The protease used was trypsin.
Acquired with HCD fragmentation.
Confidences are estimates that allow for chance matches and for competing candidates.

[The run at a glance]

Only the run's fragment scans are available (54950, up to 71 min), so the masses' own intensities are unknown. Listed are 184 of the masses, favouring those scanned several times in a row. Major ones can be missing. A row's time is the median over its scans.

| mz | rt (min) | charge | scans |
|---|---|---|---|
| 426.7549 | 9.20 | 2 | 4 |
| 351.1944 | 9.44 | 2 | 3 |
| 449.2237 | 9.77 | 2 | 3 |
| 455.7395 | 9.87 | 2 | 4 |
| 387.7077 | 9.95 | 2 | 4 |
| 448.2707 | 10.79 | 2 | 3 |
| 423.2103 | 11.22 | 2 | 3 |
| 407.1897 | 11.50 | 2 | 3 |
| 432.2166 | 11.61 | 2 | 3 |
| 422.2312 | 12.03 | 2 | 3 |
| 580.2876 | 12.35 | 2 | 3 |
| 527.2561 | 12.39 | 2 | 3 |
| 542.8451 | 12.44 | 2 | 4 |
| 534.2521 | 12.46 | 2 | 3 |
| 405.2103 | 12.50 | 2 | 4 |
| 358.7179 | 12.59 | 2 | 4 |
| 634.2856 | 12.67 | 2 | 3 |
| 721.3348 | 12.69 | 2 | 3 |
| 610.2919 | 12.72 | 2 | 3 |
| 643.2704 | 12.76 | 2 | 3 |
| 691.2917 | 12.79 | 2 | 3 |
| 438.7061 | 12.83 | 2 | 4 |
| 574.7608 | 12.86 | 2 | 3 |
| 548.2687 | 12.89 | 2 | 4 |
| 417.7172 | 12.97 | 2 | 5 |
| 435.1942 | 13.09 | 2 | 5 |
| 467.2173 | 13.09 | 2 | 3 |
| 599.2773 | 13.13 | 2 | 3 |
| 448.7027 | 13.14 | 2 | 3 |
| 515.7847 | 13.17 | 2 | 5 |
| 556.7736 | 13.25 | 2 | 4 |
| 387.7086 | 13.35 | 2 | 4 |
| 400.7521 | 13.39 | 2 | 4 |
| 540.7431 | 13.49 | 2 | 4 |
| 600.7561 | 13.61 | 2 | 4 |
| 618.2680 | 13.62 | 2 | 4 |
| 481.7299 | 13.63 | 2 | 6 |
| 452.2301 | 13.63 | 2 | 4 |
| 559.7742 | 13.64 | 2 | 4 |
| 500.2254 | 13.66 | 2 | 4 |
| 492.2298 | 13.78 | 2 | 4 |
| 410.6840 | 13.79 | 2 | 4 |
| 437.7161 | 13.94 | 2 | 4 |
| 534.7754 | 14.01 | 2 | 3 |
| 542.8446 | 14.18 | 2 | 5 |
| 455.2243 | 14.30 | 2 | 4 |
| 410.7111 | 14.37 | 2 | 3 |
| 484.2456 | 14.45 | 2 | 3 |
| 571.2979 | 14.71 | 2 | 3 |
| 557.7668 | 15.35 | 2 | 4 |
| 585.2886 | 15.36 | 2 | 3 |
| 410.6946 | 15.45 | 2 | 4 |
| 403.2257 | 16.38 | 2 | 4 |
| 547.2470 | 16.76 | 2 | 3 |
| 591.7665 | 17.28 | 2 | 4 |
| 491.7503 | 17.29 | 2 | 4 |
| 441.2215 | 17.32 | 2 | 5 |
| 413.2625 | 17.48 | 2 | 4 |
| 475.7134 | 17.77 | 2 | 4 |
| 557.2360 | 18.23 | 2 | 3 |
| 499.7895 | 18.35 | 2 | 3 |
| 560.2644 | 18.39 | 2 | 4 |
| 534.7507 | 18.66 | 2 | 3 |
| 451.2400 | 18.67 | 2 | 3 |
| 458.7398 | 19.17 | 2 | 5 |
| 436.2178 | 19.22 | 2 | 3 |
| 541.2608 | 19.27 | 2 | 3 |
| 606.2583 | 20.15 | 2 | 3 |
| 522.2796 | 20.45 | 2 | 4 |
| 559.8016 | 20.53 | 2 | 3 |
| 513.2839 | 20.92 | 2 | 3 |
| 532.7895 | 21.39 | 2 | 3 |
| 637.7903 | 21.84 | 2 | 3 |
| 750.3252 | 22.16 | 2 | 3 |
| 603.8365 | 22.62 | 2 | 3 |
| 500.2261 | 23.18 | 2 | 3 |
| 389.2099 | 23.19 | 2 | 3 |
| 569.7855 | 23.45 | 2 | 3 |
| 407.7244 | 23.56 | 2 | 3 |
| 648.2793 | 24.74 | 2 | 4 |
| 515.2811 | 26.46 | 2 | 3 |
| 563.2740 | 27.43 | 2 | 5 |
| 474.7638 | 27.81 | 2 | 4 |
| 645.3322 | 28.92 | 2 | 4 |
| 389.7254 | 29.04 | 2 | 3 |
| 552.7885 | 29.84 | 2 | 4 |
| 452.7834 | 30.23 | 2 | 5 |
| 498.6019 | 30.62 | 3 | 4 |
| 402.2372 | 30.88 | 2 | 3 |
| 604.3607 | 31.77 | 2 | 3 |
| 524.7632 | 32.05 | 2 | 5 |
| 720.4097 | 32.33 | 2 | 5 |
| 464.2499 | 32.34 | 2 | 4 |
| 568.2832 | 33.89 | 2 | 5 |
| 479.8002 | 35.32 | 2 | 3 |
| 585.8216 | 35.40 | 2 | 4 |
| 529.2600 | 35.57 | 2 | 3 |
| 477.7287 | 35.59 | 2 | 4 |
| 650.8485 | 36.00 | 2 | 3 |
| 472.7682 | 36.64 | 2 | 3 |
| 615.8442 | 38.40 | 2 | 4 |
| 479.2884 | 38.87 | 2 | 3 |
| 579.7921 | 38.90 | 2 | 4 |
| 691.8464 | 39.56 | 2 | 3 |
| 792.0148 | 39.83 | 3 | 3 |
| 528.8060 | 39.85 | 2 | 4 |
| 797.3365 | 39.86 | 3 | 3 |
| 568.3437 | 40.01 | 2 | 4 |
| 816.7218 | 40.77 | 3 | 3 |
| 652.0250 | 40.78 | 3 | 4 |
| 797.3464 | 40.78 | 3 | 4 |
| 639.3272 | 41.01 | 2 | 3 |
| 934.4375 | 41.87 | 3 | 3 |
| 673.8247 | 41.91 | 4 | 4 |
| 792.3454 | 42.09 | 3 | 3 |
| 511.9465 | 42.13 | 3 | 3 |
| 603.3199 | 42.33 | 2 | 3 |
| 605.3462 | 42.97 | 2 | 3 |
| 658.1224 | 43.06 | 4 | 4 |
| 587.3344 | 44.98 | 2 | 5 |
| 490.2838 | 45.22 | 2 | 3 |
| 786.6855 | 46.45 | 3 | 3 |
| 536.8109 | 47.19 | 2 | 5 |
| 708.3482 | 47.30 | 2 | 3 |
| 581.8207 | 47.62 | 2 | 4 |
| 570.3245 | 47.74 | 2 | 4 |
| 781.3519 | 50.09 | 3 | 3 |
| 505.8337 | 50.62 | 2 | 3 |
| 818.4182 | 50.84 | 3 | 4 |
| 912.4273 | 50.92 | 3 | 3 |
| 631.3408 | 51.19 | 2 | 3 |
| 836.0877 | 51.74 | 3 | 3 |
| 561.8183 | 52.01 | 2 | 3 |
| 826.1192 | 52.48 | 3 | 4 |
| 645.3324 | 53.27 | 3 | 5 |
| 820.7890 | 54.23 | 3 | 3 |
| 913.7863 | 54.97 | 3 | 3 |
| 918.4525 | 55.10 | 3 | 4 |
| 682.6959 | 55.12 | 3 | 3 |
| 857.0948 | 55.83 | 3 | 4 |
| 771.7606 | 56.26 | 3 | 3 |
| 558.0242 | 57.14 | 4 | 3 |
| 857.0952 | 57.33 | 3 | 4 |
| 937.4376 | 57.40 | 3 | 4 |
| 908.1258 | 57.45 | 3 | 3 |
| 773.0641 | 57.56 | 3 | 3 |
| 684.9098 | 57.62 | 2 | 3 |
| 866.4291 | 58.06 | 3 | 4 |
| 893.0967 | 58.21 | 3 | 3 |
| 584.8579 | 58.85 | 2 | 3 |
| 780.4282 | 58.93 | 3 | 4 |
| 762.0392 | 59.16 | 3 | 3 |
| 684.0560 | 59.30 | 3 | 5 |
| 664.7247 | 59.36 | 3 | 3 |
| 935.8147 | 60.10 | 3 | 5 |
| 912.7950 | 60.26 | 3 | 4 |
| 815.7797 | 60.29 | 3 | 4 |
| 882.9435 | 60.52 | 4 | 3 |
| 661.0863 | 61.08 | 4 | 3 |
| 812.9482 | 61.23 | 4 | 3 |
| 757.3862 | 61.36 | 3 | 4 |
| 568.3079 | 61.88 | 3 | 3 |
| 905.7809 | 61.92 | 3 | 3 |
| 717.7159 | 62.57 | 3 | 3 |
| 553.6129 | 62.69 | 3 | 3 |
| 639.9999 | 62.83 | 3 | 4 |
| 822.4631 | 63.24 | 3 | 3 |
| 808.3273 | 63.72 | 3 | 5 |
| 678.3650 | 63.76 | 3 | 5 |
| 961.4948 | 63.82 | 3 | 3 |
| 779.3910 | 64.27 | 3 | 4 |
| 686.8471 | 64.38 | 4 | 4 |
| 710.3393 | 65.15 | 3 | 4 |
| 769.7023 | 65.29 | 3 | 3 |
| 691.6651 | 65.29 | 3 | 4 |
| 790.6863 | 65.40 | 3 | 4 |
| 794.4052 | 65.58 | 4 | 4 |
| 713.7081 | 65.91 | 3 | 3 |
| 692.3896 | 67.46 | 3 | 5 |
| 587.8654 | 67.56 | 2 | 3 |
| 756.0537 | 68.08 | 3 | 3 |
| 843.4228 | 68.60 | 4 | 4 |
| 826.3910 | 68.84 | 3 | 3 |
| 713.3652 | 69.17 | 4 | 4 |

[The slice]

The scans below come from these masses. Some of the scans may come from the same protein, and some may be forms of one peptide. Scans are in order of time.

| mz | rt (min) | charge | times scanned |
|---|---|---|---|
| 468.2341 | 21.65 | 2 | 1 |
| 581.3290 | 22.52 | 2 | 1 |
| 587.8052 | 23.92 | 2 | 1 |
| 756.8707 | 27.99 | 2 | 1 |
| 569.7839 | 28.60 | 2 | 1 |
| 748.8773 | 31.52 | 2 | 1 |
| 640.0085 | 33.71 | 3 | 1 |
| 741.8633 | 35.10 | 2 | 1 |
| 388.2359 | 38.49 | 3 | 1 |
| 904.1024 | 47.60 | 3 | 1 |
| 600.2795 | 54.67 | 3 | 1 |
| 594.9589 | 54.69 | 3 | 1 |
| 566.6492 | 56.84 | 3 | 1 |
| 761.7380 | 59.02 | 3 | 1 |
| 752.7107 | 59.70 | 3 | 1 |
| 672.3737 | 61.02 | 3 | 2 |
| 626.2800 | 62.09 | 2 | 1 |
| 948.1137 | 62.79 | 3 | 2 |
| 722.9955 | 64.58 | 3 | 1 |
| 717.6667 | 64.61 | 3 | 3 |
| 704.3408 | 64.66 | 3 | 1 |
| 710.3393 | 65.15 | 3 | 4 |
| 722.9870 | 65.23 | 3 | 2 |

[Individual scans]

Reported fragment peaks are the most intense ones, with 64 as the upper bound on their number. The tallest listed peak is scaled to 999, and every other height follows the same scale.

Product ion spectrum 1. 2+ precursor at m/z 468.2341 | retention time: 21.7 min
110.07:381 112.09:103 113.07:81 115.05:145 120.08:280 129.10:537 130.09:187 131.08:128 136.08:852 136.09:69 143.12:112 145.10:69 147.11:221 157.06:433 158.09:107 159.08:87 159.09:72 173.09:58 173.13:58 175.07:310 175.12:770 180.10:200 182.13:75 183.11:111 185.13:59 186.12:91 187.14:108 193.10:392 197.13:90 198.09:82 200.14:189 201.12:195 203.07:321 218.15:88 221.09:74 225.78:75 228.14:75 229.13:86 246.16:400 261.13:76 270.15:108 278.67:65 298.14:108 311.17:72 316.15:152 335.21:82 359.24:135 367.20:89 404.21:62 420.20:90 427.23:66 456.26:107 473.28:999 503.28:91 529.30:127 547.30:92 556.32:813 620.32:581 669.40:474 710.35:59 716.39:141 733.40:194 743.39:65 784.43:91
Rank 1: SDLM(ox)NIAR - 0.99
Interpreted peaks: 473.28: y4 | 556.32: y5-CH4SO | 175.12: y1 | 620.32: y5 | 669.40: y6-CH4SO | 246.16: y2 | 203.07: b2 | 175.07: a2 | 316.15: b3 | 359.24: y3 | 298.14: b3-H2O | 158.09: y1-NH3 | 456.26: y4-NH3 | 112.09: R-NH3 immonium | 784.43: y7-CH4SO | 367.20: y6²⁺ | 229.13: y2-NH3 | 335.21: y6-CH4SO²⁺

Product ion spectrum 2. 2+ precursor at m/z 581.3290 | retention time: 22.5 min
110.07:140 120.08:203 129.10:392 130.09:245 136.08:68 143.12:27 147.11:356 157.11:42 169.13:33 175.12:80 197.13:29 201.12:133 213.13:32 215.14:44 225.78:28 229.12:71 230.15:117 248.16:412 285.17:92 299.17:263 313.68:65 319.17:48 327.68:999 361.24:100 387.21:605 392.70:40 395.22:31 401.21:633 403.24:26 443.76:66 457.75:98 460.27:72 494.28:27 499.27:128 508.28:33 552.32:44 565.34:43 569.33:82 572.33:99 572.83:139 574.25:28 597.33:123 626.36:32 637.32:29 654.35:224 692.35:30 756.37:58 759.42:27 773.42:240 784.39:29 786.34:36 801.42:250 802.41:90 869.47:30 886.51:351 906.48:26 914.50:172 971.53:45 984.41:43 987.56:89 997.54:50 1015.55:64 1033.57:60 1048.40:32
Rank 1: RVFGHGFLTK - 0.99
Interpreted peaks: 327.68: b6²⁺ | 401.21: b7²⁺ | 248.16: y2 | 129.10: y1-H2O | 147.11: y1 | 886.51: a8 | 299.17: b5²⁺ | 801.42: b7 | 130.09: y1-NH3 | 773.42: a7 | 654.35: b6 | 120.08: F immonium | 914.50: b8 | 110.07: H immonium | 572.83: precursor-H2O²⁺ iso1 | 499.27: b9-H2O²⁺ | 597.33: b5 | 230.15: y2-H2O | 361.24: y3 | 572.33: precursor-H2O²⁺ | 457.75: b8²⁺ | 987.56: a9 | 569.33: a5 | 460.27: b4 | 1015.55: b9 | 997.54: b9-H2O | 319.17: b6-NH3²⁺ | 215.14: int(LT) | 565.34: y5 | 392.70: b7-NH3²⁺ | 508.28: b9²⁺ | 626.36: a6 | 784.39: b7-NH3 | 197.13: int(LT-H2O) | 637.32: b6-NH3 | 759.42: y7 | 403.24: b3 | 906.48: y8

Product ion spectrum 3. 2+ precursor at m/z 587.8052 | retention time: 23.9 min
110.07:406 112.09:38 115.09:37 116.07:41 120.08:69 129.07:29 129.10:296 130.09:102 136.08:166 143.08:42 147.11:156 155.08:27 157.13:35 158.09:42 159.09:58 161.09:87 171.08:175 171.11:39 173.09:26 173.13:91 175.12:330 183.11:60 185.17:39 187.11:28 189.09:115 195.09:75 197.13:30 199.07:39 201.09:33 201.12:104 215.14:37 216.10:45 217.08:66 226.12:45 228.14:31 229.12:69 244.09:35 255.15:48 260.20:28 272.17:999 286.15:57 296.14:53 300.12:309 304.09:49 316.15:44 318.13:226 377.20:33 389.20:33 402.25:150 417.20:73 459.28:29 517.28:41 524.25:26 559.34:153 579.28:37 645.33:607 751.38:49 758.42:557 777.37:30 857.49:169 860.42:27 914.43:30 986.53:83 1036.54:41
Rank 1: TSEVIGADVQR - 0.99
Interpreted peaks: 645.33: y6 | 758.42: y7 | 175.12: y1 | 300.12: b3-H2O | 318.13: b3 | 171.08: b2-H2O | 857.49: y8 | 402.25: y3 | 189.09: b2 | 201.12: int(EV-CO) | 161.09: a2 | 986.53: y9 | 417.20: b4 | 229.12: int(EV) | 217.08: int(SE) | 286.15: y2-NH3 | 316.15: int(SEV) | 158.09: y1-NH3 | 517.28: y4 | 171.11: int(IG) | 199.07: int(SE-H2O) | 112.09: R-NH3 immonium | 244.09: int(GAD) | 389.20: a4 | 228.14: int(VQ) | 129.07: int(GA)

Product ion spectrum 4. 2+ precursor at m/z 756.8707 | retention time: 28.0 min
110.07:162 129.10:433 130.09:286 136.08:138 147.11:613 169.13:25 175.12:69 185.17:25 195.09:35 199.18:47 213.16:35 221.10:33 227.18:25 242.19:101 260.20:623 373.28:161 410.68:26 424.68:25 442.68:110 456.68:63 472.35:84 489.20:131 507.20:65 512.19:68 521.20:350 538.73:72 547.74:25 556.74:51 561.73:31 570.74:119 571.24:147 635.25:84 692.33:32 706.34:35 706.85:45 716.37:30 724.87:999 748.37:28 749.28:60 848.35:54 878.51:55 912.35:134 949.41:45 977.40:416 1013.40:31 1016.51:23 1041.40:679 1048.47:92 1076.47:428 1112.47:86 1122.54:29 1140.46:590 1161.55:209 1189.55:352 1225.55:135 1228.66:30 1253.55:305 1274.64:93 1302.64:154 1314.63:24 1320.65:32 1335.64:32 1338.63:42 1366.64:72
Rank 1: SM(ox)REDGGYEVILK - 0.99
Interpreted peaks: 724.87: precursor-CH4SO²⁺ | 1041.40: b9 | 260.20: y2 | 147.11: y1 | 1140.46: b10 | 129.10: y1-H2O | 1076.47: b10-CH4SO | 977.40: b9-CH4SO | 1189.55: b11-CH4SO | 521.20: b9²⁺ | 1253.55: b11 | 130.09: y1-NH3 | 373.28: y3 | 1302.64: b12-CH4SO | 136.08: Y immonium | 1225.55: a11 | 912.35: b8 | 570.74: b10²⁺ | 242.19: y2-H2O | 1112.47: a10 | 472.35: y4 | 635.25: b5 | 1366.64: b12 | 512.19: b9-H2O²⁺ | 456.68: b8²⁺ | 878.51: y8 | 848.35: b8-CH4SO | 199.18: int(IL-CO) | 1338.63: a12 | 213.16: int(VI) | 561.73: b10-H2O²⁺ | 1013.40: a9 | 748.37: precursor-NH3²⁺ | 227.18: int(IL) | 185.17: int(VI-CO)

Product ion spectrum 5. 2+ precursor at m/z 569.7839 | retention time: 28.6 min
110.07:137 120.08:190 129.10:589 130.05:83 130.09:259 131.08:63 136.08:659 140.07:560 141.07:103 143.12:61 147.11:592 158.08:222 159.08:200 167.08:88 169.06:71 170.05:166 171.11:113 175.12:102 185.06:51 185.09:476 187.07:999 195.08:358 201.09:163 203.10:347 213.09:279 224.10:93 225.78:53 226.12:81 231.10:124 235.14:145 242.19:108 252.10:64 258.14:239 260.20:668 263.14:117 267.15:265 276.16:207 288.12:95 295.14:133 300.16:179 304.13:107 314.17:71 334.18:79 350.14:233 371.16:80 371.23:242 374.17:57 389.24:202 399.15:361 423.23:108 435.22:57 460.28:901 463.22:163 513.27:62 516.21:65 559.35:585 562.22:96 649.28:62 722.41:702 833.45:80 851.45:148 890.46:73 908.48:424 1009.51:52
Rank 1: ETGEYVAELK - 0.99
Interpreted peaks: 187.07: int(GE) | 460.28: y4 | 722.41: y6 | 260.20: y2 | 136.08: Y immonium | 147.11: y1 | 129.10: y1-H2O | 559.35: y5 | 908.48: y8 | 399.15: b4-H2O | 203.10: a2 | 213.09: b2-H2O | 130.09: y1-NH3 | 371.23: y3-H2O | 350.14: int(GEY) | 389.24: y3 | 159.08: int(TG) | 300.16: int(VAE) | 201.09: int(AE) | 463.22: int(EYVA) | 851.45: y7 | 235.14: int(YV-CO) | 231.10: b2 | 263.14: int(YV) | 171.11: int(VA) | 242.19: y2-H2O | 141.07: int(TG-H2O) | 562.22: b5-H2O | 288.12: b3 | 833.45: y7-H2O | 334.18: int(YVA) | 890.46: y8-H2O | 314.17: int(AEL) | 169.06: int(GE-H2O) | 131.08: int(TG-CO) | 143.12: int(VA-CO) | 1009.51: y9

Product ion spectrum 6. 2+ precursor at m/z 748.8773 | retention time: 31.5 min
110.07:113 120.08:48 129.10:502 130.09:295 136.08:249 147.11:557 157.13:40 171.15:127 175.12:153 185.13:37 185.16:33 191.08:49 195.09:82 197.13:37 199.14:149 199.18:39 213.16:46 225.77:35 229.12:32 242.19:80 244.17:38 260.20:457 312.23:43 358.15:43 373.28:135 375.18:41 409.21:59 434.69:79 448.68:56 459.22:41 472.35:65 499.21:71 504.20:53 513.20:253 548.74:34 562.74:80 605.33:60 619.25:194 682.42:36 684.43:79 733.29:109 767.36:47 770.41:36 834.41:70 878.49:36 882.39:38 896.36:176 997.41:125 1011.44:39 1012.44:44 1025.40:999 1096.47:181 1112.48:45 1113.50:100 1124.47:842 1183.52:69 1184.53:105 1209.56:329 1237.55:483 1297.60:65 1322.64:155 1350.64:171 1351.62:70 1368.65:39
Against scan 4, this peptide measures about 15.99 Da lighter. The peaks in common include scan 4's y1, y2, y3 and y4. Moved by the same mass, divided by the ion's charge: scan 4's b5 to 619.25, b8 to 896.36, b8²⁺ to 448.68, b9 to 1025.40, b9²⁺ to 513.20.
Rank 1: SMREDGGYEVILK - 0.99
Interpreted peaks: 1025.40: b9 | 1124.47: b10 | 147.11: y1 | 129.10: y1-H2O | 1237.55: b11 | 260.20: y2 | 1209.56: a11 | 130.09: y1-NH3 | 513.20: b9²⁺ | 136.08: Y immonium | 619.25: b5 | 1096.47: a10 | 896.36: b8 | 1350.64: b12 | 1322.64: a12 | 373.28: y3 | 997.41: a9 | 733.29: b7 | 242.19: y2-H2O | 562.74: b10²⁺ | 472.35: y4 | 448.68: b8²⁺ | 504.20: b9-H2O²⁺ | 191.08: a2 | 213.16: int(VI) | 358.15: b3-NH3 | 375.18: b3 | 185.16: int(VI-CO) | 229.12: int(EV)

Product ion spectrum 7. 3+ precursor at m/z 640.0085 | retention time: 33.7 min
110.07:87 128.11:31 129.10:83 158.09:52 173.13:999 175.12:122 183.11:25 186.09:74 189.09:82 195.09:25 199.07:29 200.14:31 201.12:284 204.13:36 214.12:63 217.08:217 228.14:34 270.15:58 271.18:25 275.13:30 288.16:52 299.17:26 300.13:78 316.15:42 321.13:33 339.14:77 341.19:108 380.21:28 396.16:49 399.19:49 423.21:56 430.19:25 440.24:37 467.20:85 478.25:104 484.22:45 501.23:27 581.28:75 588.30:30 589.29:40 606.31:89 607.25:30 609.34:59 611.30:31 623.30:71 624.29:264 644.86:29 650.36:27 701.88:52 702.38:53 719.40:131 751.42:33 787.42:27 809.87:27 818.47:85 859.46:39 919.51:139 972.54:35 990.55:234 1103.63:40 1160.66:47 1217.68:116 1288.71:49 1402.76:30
Rank 1: SLSEVNAGGIATVIQHHGK - 0.99
Interpreted peaks: 173.13: a2 | 201.12: b2 | 990.55: y9 | 217.08: int(SE) | 919.51: y8 | 719.40: y6 | 1217.68: y12 | 341.19: y3 | 478.25: y4 | 606.31: y5 | 110.07: H immonium | 818.47: y7 | 129.10: y1-H2O | 189.09: int(SE-CO) | 300.13: int(NAGG) | 186.09: int(NA) | 214.12: int(VN) | 609.34: y12²⁺ | 270.15: b3-H2O | 702.38: y14²⁺ iso1 | 701.88: y14²⁺ | 158.09: int(NA-CO) | 288.16: b3 | 399.19: b4-H2O | 1288.71: y13 | 1160.66: y11 | 316.15: int(SEV) | 1103.63: y10 | 589.29: y5-NH3 | 859.46: y17²⁺ | 204.13: y2 | 972.54: y9-H2O | 228.14: int(GGI) | 751.42: y15²⁺ | 275.13: int(HH) | 1402.76: y14 | 199.07: int(SE-H2O) | 644.86: y13²⁺ | 299.17: int(AGGI) | 195.09: int(HG) | 183.11: b2-H2O | 430.19: int(SEVN)

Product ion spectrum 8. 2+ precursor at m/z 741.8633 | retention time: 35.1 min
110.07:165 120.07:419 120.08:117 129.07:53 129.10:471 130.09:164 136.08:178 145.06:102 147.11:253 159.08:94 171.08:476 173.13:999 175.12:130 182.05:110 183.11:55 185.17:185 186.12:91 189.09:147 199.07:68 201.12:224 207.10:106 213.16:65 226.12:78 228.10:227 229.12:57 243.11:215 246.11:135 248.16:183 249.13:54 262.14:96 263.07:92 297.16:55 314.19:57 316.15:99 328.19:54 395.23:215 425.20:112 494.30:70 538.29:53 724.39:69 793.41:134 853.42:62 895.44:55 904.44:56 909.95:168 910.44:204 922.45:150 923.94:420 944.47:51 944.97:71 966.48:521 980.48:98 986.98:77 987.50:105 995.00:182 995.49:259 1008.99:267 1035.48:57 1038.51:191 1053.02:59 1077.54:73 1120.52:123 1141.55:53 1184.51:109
Rank 1: AGNVEM(ox)VEVIYDK - 0.90
Interpreted peaks: 129.10: y1-H2O | 147.11: y1 | 243.11: b3 | 136.08: Y immonium | 130.09: y1-NH3 | 425.20: y3 | 262.14: y2 | 538.29: y4 | 1141.55: y9 | 129.07: b2

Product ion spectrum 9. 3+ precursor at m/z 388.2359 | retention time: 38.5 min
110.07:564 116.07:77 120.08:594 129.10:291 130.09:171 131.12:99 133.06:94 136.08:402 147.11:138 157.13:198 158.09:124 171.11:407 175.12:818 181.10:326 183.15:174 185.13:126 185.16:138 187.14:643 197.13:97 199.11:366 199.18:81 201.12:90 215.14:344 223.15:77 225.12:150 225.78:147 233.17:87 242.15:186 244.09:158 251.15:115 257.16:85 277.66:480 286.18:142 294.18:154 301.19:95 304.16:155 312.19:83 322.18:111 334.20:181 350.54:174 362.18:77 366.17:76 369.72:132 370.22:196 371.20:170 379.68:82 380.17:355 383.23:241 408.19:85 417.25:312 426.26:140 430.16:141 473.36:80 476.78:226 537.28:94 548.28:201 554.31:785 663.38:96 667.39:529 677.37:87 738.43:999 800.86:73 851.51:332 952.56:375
Rank 1: IPTLAIHLER - 0.99
Interpreted peaks: 738.43: y6 | 175.12: y1 | 554.31: y4 | 187.14: int(TL-CO) | 110.07: H immonium | 667.39: y5 | 277.66: y4²⁺ | 171.11: int(PT-CO) | 952.56: y8 | 199.11: int(PT) | 215.14: int(TL) | 851.51: y7 | 181.10: int(PT-H2O) | 417.25: y3 | 383.23: int(PTLA) | 476.78: y8²⁺ | 157.13: int(LA-CO) | 334.20: y5²⁺ | 350.54: y9³⁺ | 183.15: a2 | 304.16: y2 | 294.18: b3-H2O | 286.18: int(TLA) | 426.26: y7²⁺ | 369.72: y6²⁺ | 185.13: int(LA) | 158.09: y1-NH3 | 251.15: int(IH) | 197.13: int(TL-H2O) | 537.28: y4-NH3 | 312.19: b3 | 223.15: int(IH-CO)

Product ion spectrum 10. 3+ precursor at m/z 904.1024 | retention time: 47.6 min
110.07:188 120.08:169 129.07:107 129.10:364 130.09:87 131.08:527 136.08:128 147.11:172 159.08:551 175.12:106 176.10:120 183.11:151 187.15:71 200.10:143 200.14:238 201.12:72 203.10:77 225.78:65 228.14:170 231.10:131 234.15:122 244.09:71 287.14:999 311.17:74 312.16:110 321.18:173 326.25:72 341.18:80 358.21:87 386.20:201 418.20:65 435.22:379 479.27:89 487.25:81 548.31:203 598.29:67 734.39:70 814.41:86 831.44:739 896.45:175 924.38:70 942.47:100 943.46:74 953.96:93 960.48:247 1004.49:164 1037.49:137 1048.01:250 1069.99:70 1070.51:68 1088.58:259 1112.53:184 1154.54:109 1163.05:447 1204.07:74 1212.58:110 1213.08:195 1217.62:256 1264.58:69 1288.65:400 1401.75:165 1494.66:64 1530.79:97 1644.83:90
Rank 1: SAQVTESTDFNELAEKEPWLNSSK - 0.99
Interpreted peaks: 287.14: b3 | 831.44: y7 | 159.08: b2 | 131.08: a2 | 1163.05: y20²⁺ | 1288.65: y11 | 435.22: y4 | 129.10: y1-H2O | 1088.58: y9 | 1217.62: y10 | 1048.01: y18²⁺ | 960.48: y8 | 200.14: int(QV-CO) | 548.31: y5 | 386.20: b4 | 1213.08: y21²⁺ iso1 | 1112.53: y19²⁺ | 896.45: y15²⁺ | 321.18: y3 | 147.11: y1 | 228.14: int(QV) | 120.08: F immonium | 1401.75: y12 | 1004.49: y17²⁺ | 183.11: int(VT-H2O) | 200.10: int(AQ) | 231.10: int(TE) | 234.15: y2 | 1212.58: y21²⁺ | 1154.54: y20-NH3²⁺ | 942.47: y8-H2O | 1530.79: y13 | 953.96: y16²⁺ | 1644.83: y14 | 358.21: a4 | 130.09: y1-NH3 | 814.41: y7-NH3 | 487.25: b5 | 203.10: int(TE-CO) | 943.46: y8-NH3 | 1204.07: y21-NH3²⁺ | 201.12: int(VT) | 244.09: int(NE) | 734.39: y6 | 598.29: b6-H2O | 418.20: y4-NH3

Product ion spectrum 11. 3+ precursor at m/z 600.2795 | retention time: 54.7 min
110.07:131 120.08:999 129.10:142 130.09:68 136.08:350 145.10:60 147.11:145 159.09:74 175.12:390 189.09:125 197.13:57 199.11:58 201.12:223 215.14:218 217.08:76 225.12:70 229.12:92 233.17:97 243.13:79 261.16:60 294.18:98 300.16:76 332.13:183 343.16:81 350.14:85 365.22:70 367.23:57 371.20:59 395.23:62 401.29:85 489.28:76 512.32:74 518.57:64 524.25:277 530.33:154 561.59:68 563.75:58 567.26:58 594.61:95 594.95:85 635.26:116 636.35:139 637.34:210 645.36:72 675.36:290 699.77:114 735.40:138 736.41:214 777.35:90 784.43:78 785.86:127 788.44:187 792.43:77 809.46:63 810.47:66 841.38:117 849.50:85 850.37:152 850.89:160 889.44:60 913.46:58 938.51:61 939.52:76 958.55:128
Rank 1: VENQEGVVNFDEILR plus a calcium ion in place of two protons (+37.947 Da), site not determined - 0.90
Interpreted peaks: 120.08: F immonium | 175.12: y1 | 524.25: y13³⁺ | 201.12: a2 | 530.33: y4 | 785.86: y13²⁺ | 841.38: y14-H2O²⁺ | 594.61: precursor-NH3³⁺ | 229.12: b2 | 777.35: y13-NH3²⁺ | 401.29: y3 | 343.16: b3 | 792.43: y6 | 512.32: y4-H2O | 645.36: y5 | 889.44: y7-NH3 | 567.26: y14³⁺

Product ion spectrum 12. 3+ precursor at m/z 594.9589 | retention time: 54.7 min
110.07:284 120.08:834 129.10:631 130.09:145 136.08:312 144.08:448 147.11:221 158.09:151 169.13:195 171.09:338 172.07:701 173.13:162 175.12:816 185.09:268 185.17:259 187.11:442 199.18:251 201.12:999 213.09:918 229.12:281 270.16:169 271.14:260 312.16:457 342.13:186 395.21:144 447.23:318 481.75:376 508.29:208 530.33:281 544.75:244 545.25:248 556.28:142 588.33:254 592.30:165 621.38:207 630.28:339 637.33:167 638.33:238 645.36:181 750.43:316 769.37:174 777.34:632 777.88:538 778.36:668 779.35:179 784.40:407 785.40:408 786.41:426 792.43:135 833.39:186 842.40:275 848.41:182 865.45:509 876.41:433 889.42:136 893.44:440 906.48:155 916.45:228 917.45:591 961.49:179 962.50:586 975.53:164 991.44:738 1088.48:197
Relative to scan 11, the neutral mass is about 15.96 Da lighter. The peaks in common include that scan's b2, y1, y4, y5 and y6. Moved by the same mass, divided by the ion's charge: scan 11's y13²⁺ to 777.88.
Rank 1: VENQEGVVNFDEILR with a sodium ion in place of a proton (+21.982 Da) (unlocalised) - 0.90
Interpreted peaks: 201.12: a2 | 120.08: F immonium | 175.12: y1 | 991.44: b9 | 777.88: y13²⁺ | 229.12: b2 | 530.33: y4 | 842.40: y14²⁺ | 833.39: y14-H2O²⁺ | 645.36: y5 | 769.37: y13-NH3²⁺ | 906.48: y7 | 158.09: y1-NH3 | 792.43: y6

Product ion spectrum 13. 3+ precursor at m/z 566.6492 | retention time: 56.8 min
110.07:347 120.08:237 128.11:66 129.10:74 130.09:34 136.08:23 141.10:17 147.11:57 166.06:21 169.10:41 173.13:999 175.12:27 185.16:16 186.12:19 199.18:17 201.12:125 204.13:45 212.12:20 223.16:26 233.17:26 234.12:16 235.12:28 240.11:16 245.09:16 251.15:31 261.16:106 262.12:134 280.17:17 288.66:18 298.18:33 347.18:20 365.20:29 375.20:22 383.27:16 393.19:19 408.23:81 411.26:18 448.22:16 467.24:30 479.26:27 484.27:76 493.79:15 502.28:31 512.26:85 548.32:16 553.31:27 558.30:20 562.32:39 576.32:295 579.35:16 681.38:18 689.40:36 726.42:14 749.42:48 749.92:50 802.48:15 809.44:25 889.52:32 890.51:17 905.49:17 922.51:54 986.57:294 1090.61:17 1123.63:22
Rank 1: SIFNIHPSLLPAFGGK - 0.99
Interpreted peaks: 173.13: a2 | 110.07: H immonium | 576.32: y6 | 986.57: y10 | 120.08: F immonium | 262.12: int(FN) | 201.12: b2 | 261.16: y3 | 512.26: int(FNIH) | 408.23: y4 | 129.10: y1-H2O | 147.11: y1 | 749.92: y14²⁺ iso1 | 749.42: y14²⁺ | 204.13: y2 | 169.10: int(PA) | 562.32: y11²⁺ | 689.40: y7 | 130.09: y1-NH3 | 298.18: int(PSL) | 889.52: y9 | 251.15: int(IH) | 365.20: int(NIH) | 235.12: int(HP) | 479.26: y5 | 553.31: b10-NH3²⁺ | 223.16: int(IH-CO) | 809.44: b7 | 375.20: int(IFN) | 1123.63: y11 | 186.12: y2-H2O | 411.26: int(PSLL) | 288.66: y6²⁺ | 141.10: int(PA-CO) | 280.17: int(PSL-H2O) | 234.12: int(FN-CO) | 579.35: int(PSLLPA) | 493.79: y10²⁺ | 802.48: y8

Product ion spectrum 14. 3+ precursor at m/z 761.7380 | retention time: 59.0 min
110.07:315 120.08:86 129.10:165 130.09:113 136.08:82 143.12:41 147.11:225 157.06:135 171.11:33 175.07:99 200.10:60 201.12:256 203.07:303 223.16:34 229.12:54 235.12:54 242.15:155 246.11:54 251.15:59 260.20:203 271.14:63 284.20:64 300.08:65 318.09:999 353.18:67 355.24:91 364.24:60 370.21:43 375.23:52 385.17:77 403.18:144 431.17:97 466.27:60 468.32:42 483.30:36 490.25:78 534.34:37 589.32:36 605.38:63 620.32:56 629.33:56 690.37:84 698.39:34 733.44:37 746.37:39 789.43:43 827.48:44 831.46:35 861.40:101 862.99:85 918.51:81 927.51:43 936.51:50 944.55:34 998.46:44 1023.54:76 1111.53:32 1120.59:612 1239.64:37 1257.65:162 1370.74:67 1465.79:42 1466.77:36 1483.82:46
Rank 1: SDDIQAAVLLHPSFVTVDDIK - 0.90
Interpreted peaks: 318.09: b3 | 1120.59: y10 | 110.07: H immonium | 203.07: b2 | 201.12: int(VT) | 147.11: y1 | 260.20: y2 | 129.10: y1-H2O | 1257.65: y11 | 242.15: int(IQ) | 130.09: y1-NH3 | 175.07: a2 | 355.24: int(AAVL) | 120.08: F immonium | 862.99: y16²⁺ | 690.37: y6 | 490.25: y4 | 1023.54: y9 | 1370.74: y12 | 300.08: b3-H2O | 284.20: int(AVL) | 271.14: int(QAA) | 200.10: int(QA) | 364.24: int(LLH) | 251.15: int(LH) | 629.33: y11²⁺ | 620.32: y11-H2O²⁺ | 235.12: int(HP) | 229.12: int(DI) | 375.23: y3 | 936.51: y8 | 1483.82: y13 | 789.43: y7 | 370.21: int(QAAV) | 143.12: int(AV-CO) | 1239.64: y11-H2O | 589.32: y5 | 223.16: int(LH-CO) | 171.11: int(AV)

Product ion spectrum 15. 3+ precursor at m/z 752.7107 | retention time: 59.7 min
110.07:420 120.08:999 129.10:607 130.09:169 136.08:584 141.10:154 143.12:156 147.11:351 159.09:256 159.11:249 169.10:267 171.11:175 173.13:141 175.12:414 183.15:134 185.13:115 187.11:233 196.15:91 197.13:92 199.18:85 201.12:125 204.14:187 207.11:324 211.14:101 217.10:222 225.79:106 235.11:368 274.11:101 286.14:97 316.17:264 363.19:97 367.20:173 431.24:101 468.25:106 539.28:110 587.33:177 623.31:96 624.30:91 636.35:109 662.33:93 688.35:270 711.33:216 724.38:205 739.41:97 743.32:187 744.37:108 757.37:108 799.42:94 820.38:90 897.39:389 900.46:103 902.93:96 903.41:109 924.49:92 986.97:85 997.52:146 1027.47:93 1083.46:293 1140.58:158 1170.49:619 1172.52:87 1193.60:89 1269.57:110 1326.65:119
Rank 1: LGIPAYEWWSESLHGVGAAGR - 0.99
Interpreted peaks: 136.08: Y immonium | 110.07: H immonium | 175.12: y1 | 159.09: W immonium | 724.38: y8 | 587.33: y7 | 171.11: b2 | 1140.58: y12 | 143.12: a2 | 1326.65: y13 | 431.24: y5 | 902.93: y16²⁺ | 924.49: y10 | 986.97: y18²⁺
Looks chimeric with: FSVSGEGEGDATYGK [z=2] - 147.11: y1 | 204.14: y2 | 235.11: b2 | 367.20: y3 | 468.25: y4 | 539.28: y5 | 711.33: y7 | 1083.46: y11 | 1170.49: y12

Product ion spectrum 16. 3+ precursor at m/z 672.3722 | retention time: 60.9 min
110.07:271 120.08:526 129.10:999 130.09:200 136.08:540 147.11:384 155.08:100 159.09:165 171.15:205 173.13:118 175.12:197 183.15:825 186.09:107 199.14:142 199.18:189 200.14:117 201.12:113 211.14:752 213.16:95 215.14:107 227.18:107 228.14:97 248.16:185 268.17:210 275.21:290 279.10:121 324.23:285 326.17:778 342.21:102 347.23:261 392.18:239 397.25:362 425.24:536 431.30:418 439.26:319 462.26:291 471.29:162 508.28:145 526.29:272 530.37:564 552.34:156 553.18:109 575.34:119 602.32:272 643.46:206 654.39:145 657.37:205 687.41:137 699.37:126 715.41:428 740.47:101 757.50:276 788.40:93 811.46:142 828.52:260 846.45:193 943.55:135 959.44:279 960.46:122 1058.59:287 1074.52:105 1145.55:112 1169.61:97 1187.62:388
Rank 1: IPLIDYLEDDANIVGVKK - 0.99
Interpreted peaks: 129.10: y1-H2O | 183.15: a2 | 211.14: b2 | 530.37: y5 | 136.08: Y immonium | 715.41: b6 | 431.30: y4 | 1187.62: y11 | 147.11: y1 | 439.26: int(PLID) | 275.21: y2 | 1058.59: y10 | 324.23: b3 | 757.50: y7 | 602.32: int(PLIDY) | 392.18: int(IDY) | 643.46: y6 | 130.09: y1-NH3 | 846.45: y15²⁺ | 199.18: int(LI-CO) | 552.34: b5 | 687.41: a6 | 943.55: y9 | 279.10: int(DY) | 200.14: int(NI-CO) | 186.09: int(AN) | 227.18: int(LI) | 342.21: int(LID) | 740.47: y7-NH3 | 1169.61: y11-H2O | 228.14: int(NI) | 213.16: int(IV)

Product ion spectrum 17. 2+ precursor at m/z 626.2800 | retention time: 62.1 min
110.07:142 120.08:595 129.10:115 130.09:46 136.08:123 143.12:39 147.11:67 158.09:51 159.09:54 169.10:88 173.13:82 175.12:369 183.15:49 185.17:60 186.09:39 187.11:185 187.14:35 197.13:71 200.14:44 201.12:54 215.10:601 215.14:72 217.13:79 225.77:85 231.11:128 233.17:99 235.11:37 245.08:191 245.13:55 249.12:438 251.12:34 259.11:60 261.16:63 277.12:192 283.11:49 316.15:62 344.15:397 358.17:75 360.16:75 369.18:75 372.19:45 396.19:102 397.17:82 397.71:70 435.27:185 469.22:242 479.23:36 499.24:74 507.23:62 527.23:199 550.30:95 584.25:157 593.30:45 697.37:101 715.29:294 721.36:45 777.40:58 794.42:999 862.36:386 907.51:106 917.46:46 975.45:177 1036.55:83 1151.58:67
Rank 1: EFIFMDYMR - 0.99
Interpreted peaks: 120.08: F immonium | 249.12: a2 | 862.36: y6 | 175.12: y1 | 715.29: y5 | 469.22: y3 | 277.12: b2 | 975.45: y7 | 584.25: y4 | 136.08: Y immonium | 507.23: int(IFMD) | 259.11: b2-H2O | 158.09: y1-NH3 | 372.19: b3-H2O | 479.23: y7-H2O²⁺

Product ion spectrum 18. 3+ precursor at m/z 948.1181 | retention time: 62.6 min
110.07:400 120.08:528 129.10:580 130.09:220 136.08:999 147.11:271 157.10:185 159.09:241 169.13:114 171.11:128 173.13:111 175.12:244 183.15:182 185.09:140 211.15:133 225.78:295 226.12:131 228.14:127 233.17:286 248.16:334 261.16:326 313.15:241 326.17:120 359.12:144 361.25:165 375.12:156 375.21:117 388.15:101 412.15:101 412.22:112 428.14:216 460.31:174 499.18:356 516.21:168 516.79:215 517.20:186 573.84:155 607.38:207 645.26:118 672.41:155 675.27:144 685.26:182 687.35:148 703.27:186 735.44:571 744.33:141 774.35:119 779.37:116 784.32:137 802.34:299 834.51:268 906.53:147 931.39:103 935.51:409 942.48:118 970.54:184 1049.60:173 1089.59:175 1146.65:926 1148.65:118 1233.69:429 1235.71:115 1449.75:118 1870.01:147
Rank 1: ASN(deam)GDAWVESNGQQYSPSQVGAFVLTK isolated at M+1 - 0.90
Interpreted peaks: 136.08: Y immonium | 1146.65: y11 | 129.10: y1-H2O | 735.44: y7 | 120.08: F immonium | 1233.69: y12 | 499.18: b6-H2O | 248.16: y2 | 802.34: b8 | 147.11: y1 | 834.51: y8 | 159.09: W immonium | 313.15: int(PSQ) | 130.09: y1-NH3 | 428.14: b5-H2O | 516.79: y10-NH3²⁺ | 607.38: y5 | 517.20: b6 | 703.27: b7 | 157.10: int(VG) | 685.26: b7-H2O | 460.31: y4 | 1049.60: y10 | 361.25: y3 | 375.12: int(SN(deam)GD) | 573.84: y11²⁺ | 359.12: int(N(deam)GDA) | 185.09: int(SP) | 784.32: b8-H2O | 228.14: int(QV) | 375.21: int(VGAF) | 931.39: b9 | 388.15: int(ESNG)

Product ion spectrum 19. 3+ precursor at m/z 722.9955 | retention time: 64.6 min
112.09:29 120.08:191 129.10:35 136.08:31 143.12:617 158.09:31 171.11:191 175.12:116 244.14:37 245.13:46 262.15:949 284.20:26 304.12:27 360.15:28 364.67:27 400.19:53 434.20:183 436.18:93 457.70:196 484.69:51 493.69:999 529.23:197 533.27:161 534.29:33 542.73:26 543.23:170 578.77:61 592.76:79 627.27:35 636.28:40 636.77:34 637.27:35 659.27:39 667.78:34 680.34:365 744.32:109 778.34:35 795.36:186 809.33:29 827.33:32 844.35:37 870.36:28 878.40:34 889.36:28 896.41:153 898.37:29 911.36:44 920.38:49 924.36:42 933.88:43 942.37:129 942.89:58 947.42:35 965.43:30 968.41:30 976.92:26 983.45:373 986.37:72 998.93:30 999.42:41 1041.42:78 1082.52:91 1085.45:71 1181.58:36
Rank 1: GILGFTEDDVVSTDFVGDSR, carrying a potassium ion in place of a proton (+37.956 Da) at an undetermined site - 0.90
Interpreted peaks: 262.15: y2 | 143.12: a2 | 983.45: y9 | 680.34: y6 | 120.08: F immonium | 171.11: b2 | 795.36: y7 | 434.20: y4 | 533.27: y5 | 896.41: y8 | 175.12: y1 | 1082.52: y10 | 1085.45: b10 | 245.13: y2-NH3 | 933.88: y17-NH3²⁺ | 659.27: y12-NH3²⁺ | 244.14: y2-H2O | 1181.58: y11 | 778.34: y7-NH3 | 878.40: y8-H2O | 667.78: y12²⁺ | 158.09: y1-NH3 | 965.43: y9-H2O | 998.93: y18²⁺ | 112.09: R-NH3 immonium | 360.15: y3-NH3 | 304.12: int(STD) | 284.20: b3

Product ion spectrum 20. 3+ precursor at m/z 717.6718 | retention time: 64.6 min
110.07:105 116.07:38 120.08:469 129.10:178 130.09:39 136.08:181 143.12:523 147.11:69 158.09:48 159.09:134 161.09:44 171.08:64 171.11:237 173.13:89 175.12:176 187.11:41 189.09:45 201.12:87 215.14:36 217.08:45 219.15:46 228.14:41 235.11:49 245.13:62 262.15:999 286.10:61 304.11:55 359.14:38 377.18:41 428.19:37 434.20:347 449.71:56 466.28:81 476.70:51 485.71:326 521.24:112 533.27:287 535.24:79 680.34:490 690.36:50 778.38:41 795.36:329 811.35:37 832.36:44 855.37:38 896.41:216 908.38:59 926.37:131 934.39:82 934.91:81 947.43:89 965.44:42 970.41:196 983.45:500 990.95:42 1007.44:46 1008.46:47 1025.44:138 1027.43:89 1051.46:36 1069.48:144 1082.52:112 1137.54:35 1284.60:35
Compared with scan 19, the neutral mass is about 15.97 Da lighter. Shared peaks include scan 19's y2, y4, y5, y6, y7, y8, y9 and y10. Moved by the same mass, divided by the ion's charge: scan 19's b10 to 1069.48, y18²⁺ to 990.95.
Rank 1: GILGFTEDDVVSTDFVGDSR + a sodium ion in place of a proton (+21.982 Da) (site open) - 0.90
Interpreted peaks: 262.15: y2 | 143.12: a2 | 983.45: y9 | 680.34: y6 | 120.08: F immonium | 434.20: y4 | 795.36: y7 | 533.27: y5 | 171.11: b2 | 896.41: y8 | 970.41: b9 | 175.12: y1 | 1069.48: b10 | 1082.52: y10 | 934.39: y17²⁺ | 171.08: int(ST-H2O) | 245.13: y2-NH3 | 286.10: int(STD-H2O) | 304.11: int(STD) | 158.09: y1-NH3 | 217.08: int(TD) | 189.09: int(ST) | 161.09: int(ST-CO) | 832.36: y15²⁺ | 990.95: y18²⁺ | 965.44: y9-H2O | 377.18: y3 | 187.11: int(VS) | 1051.46: b10-H2O

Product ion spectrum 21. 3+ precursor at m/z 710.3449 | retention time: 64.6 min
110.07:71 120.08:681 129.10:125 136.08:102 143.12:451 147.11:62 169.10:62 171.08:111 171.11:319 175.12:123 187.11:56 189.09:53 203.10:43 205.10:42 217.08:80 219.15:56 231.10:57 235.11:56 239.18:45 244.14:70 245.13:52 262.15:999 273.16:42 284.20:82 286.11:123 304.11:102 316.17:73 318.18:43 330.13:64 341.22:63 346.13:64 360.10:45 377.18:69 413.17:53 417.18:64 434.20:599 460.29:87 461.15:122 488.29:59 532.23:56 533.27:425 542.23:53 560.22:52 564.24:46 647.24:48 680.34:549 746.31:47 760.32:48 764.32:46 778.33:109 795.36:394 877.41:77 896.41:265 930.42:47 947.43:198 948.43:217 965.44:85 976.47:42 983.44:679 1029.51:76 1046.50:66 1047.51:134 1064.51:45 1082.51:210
Relative to scan 20, the neutral mass is about 21.98 Da lighter. The peaks in common include that scan's y3, y4, y5, y6, y7, y8, y9 and y10. Moved by the same mass: scan 20's b9 to 948.43, b10 to 1047.51.
Rank 1: GILGFTEDDVVSTDFVGDSR - 0.90
Interpreted peaks: 262.15: y2 | 120.08: F immonium | 983.44: y9 | 434.20: y4 | 680.34: y6 | 143.12: a2 | 533.27: y5 | 795.36: y7 | 171.11: b2 | 896.41: y8 | 948.43: b9 | 1082.51: y10 | 1047.51: b10 | 175.12: y1 | 286.11: int(STD-H2O) | 461.15: int(TEDD) | 171.08: int(ST-H2O) | 778.33: y7-NH3 | 304.11: int(STD) | 460.29: a5 | 965.44: y9-H2O | 284.20: b3 | 217.08: int(TD) | 244.14: y2-H2O | 377.18: y3 | 330.13: int(DDV) | 417.18: y4-NH3 | 346.13: int(TED) | 341.22: b4 | 169.10: int(VS-H2O) | 488.29: b5 | 231.10: int(TE) | 187.11: int(VS) | 189.09: int(ST) | 245.13: y2-NH3 | 930.42: b9-H2O | 360.10: int(EDD) | 1064.51: y10-H2O | 203.10: int(TE-CO) | 205.10: int(GF)

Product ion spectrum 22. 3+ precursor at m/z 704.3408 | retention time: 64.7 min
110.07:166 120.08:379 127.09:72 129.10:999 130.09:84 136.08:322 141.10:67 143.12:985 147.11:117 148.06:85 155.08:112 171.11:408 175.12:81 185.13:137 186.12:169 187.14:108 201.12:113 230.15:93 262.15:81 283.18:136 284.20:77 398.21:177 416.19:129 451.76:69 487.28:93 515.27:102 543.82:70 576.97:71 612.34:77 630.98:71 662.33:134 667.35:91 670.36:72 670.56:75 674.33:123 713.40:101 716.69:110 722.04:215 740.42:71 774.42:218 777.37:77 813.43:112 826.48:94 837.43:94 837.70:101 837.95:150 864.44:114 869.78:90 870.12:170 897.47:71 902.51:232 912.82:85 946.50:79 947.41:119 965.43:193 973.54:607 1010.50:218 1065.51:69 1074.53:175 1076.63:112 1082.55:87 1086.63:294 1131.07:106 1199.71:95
Rank 1: GILGFTEDDVVSTDFVGD(-h2o)SR - 0.35
Interpreted peaks: 143.12: a2 | 171.11: b2 | 120.08: F immonium | 965.43: y9 | 662.33: y6 | 416.19: y4 | 175.12: y1 | 262.15: y2 | 284.20: b3

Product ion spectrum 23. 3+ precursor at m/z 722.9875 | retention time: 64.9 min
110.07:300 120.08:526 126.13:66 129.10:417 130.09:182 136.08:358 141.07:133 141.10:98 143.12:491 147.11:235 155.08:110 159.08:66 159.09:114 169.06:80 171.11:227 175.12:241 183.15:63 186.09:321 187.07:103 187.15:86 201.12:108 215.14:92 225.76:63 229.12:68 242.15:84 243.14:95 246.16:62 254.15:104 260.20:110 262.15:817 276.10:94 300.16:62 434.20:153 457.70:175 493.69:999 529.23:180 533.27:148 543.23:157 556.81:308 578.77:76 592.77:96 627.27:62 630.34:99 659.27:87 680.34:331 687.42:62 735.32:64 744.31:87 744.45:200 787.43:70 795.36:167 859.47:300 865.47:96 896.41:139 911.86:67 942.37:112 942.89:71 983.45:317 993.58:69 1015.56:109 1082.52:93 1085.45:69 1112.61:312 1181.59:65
Compared with scan 21, the neutral mass is about 37.93 Da heavier. Recurring here: scan 21's y2, y4, y5, y6, y7, y8, y9 and y10. Shifted by that mass: that scan's b10 to 1085.45.
Rank 1: GILGFTEDDVVSTDFVGDSR with a calcium ion in place of two protons (+37.947 Da); the site is not settled - 0.90
Interpreted peaks: 262.15: y2 | 120.08: F immonium | 143.12: a2 | 680.34: y6 | 983.45: y9 | 175.12: y1 | 171.11: b2 | 795.36: y7 | 434.20: y4 | 533.27: y5 | 896.41: y8 | 942.37: y17²⁺ | 1082.52: y10 | 1085.45: b10 | 1181.59: y11

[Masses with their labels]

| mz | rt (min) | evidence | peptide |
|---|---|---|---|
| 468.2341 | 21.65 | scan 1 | SDLM(ox)NIAR |
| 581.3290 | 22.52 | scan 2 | RVFGHGFLTK |
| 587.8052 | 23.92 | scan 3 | TSEVIGADVQR |
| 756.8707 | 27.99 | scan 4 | SM(ox)REDGGYEVILK |
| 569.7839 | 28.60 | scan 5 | ETGEYVAELK |
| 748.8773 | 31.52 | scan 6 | SMREDGGYEVILK |
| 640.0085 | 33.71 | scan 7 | SLSEVNAGGIATVIQHHGK |
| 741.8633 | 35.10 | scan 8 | AGNVEM(ox)VEVIYDK |
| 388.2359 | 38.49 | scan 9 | IPTLAIHLER |
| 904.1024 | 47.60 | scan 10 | SAQVTESTDFNELAEKEPWLNSSK |
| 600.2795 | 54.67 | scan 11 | VENQEGVVNFDEILR and a calcium ion in place of two protons (+37.947 Da), position not fixed by the fragments |
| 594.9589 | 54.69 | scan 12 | VENQEGVVNFDEILR and a sodium ion in place of a proton (+21.982 Da), position not fixed by the fragments |
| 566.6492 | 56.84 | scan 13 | SIFNIHPSLLPAFGGK |
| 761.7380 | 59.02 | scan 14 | SDDIQAAVLLHPSFVTVDDIK |
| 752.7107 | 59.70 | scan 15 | LGIPAYEWWSESLHGVGAAGR |
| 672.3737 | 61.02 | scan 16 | IPLIDYLEDDANIVGVKK |
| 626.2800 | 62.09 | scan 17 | EFIFMDYMR |
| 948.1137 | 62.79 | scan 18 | ASN(deam)GDAWVESNGQQYSPSQVGAFVLTK isolated at M+1 |
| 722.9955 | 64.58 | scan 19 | GILGFTEDDVVSTDFVGDSR plus a potassium ion in place of a proton (+37.956 Da), site not determined |
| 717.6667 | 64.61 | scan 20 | GILGFTEDDVVSTDFVGDSR with a sodium ion in place of a proton (+21.982 Da); the site is not settled |
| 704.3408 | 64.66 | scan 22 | GILGFTEDDVVSTDFVGD(-h2o)SR (only a guess) |
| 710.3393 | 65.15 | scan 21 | GILGFTEDDVVSTDFVGDSR |
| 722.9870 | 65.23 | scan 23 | GILGFTEDDVVSTDFVGDSR plus a calcium ion in place of two protons (+37.947 Da), site not determined |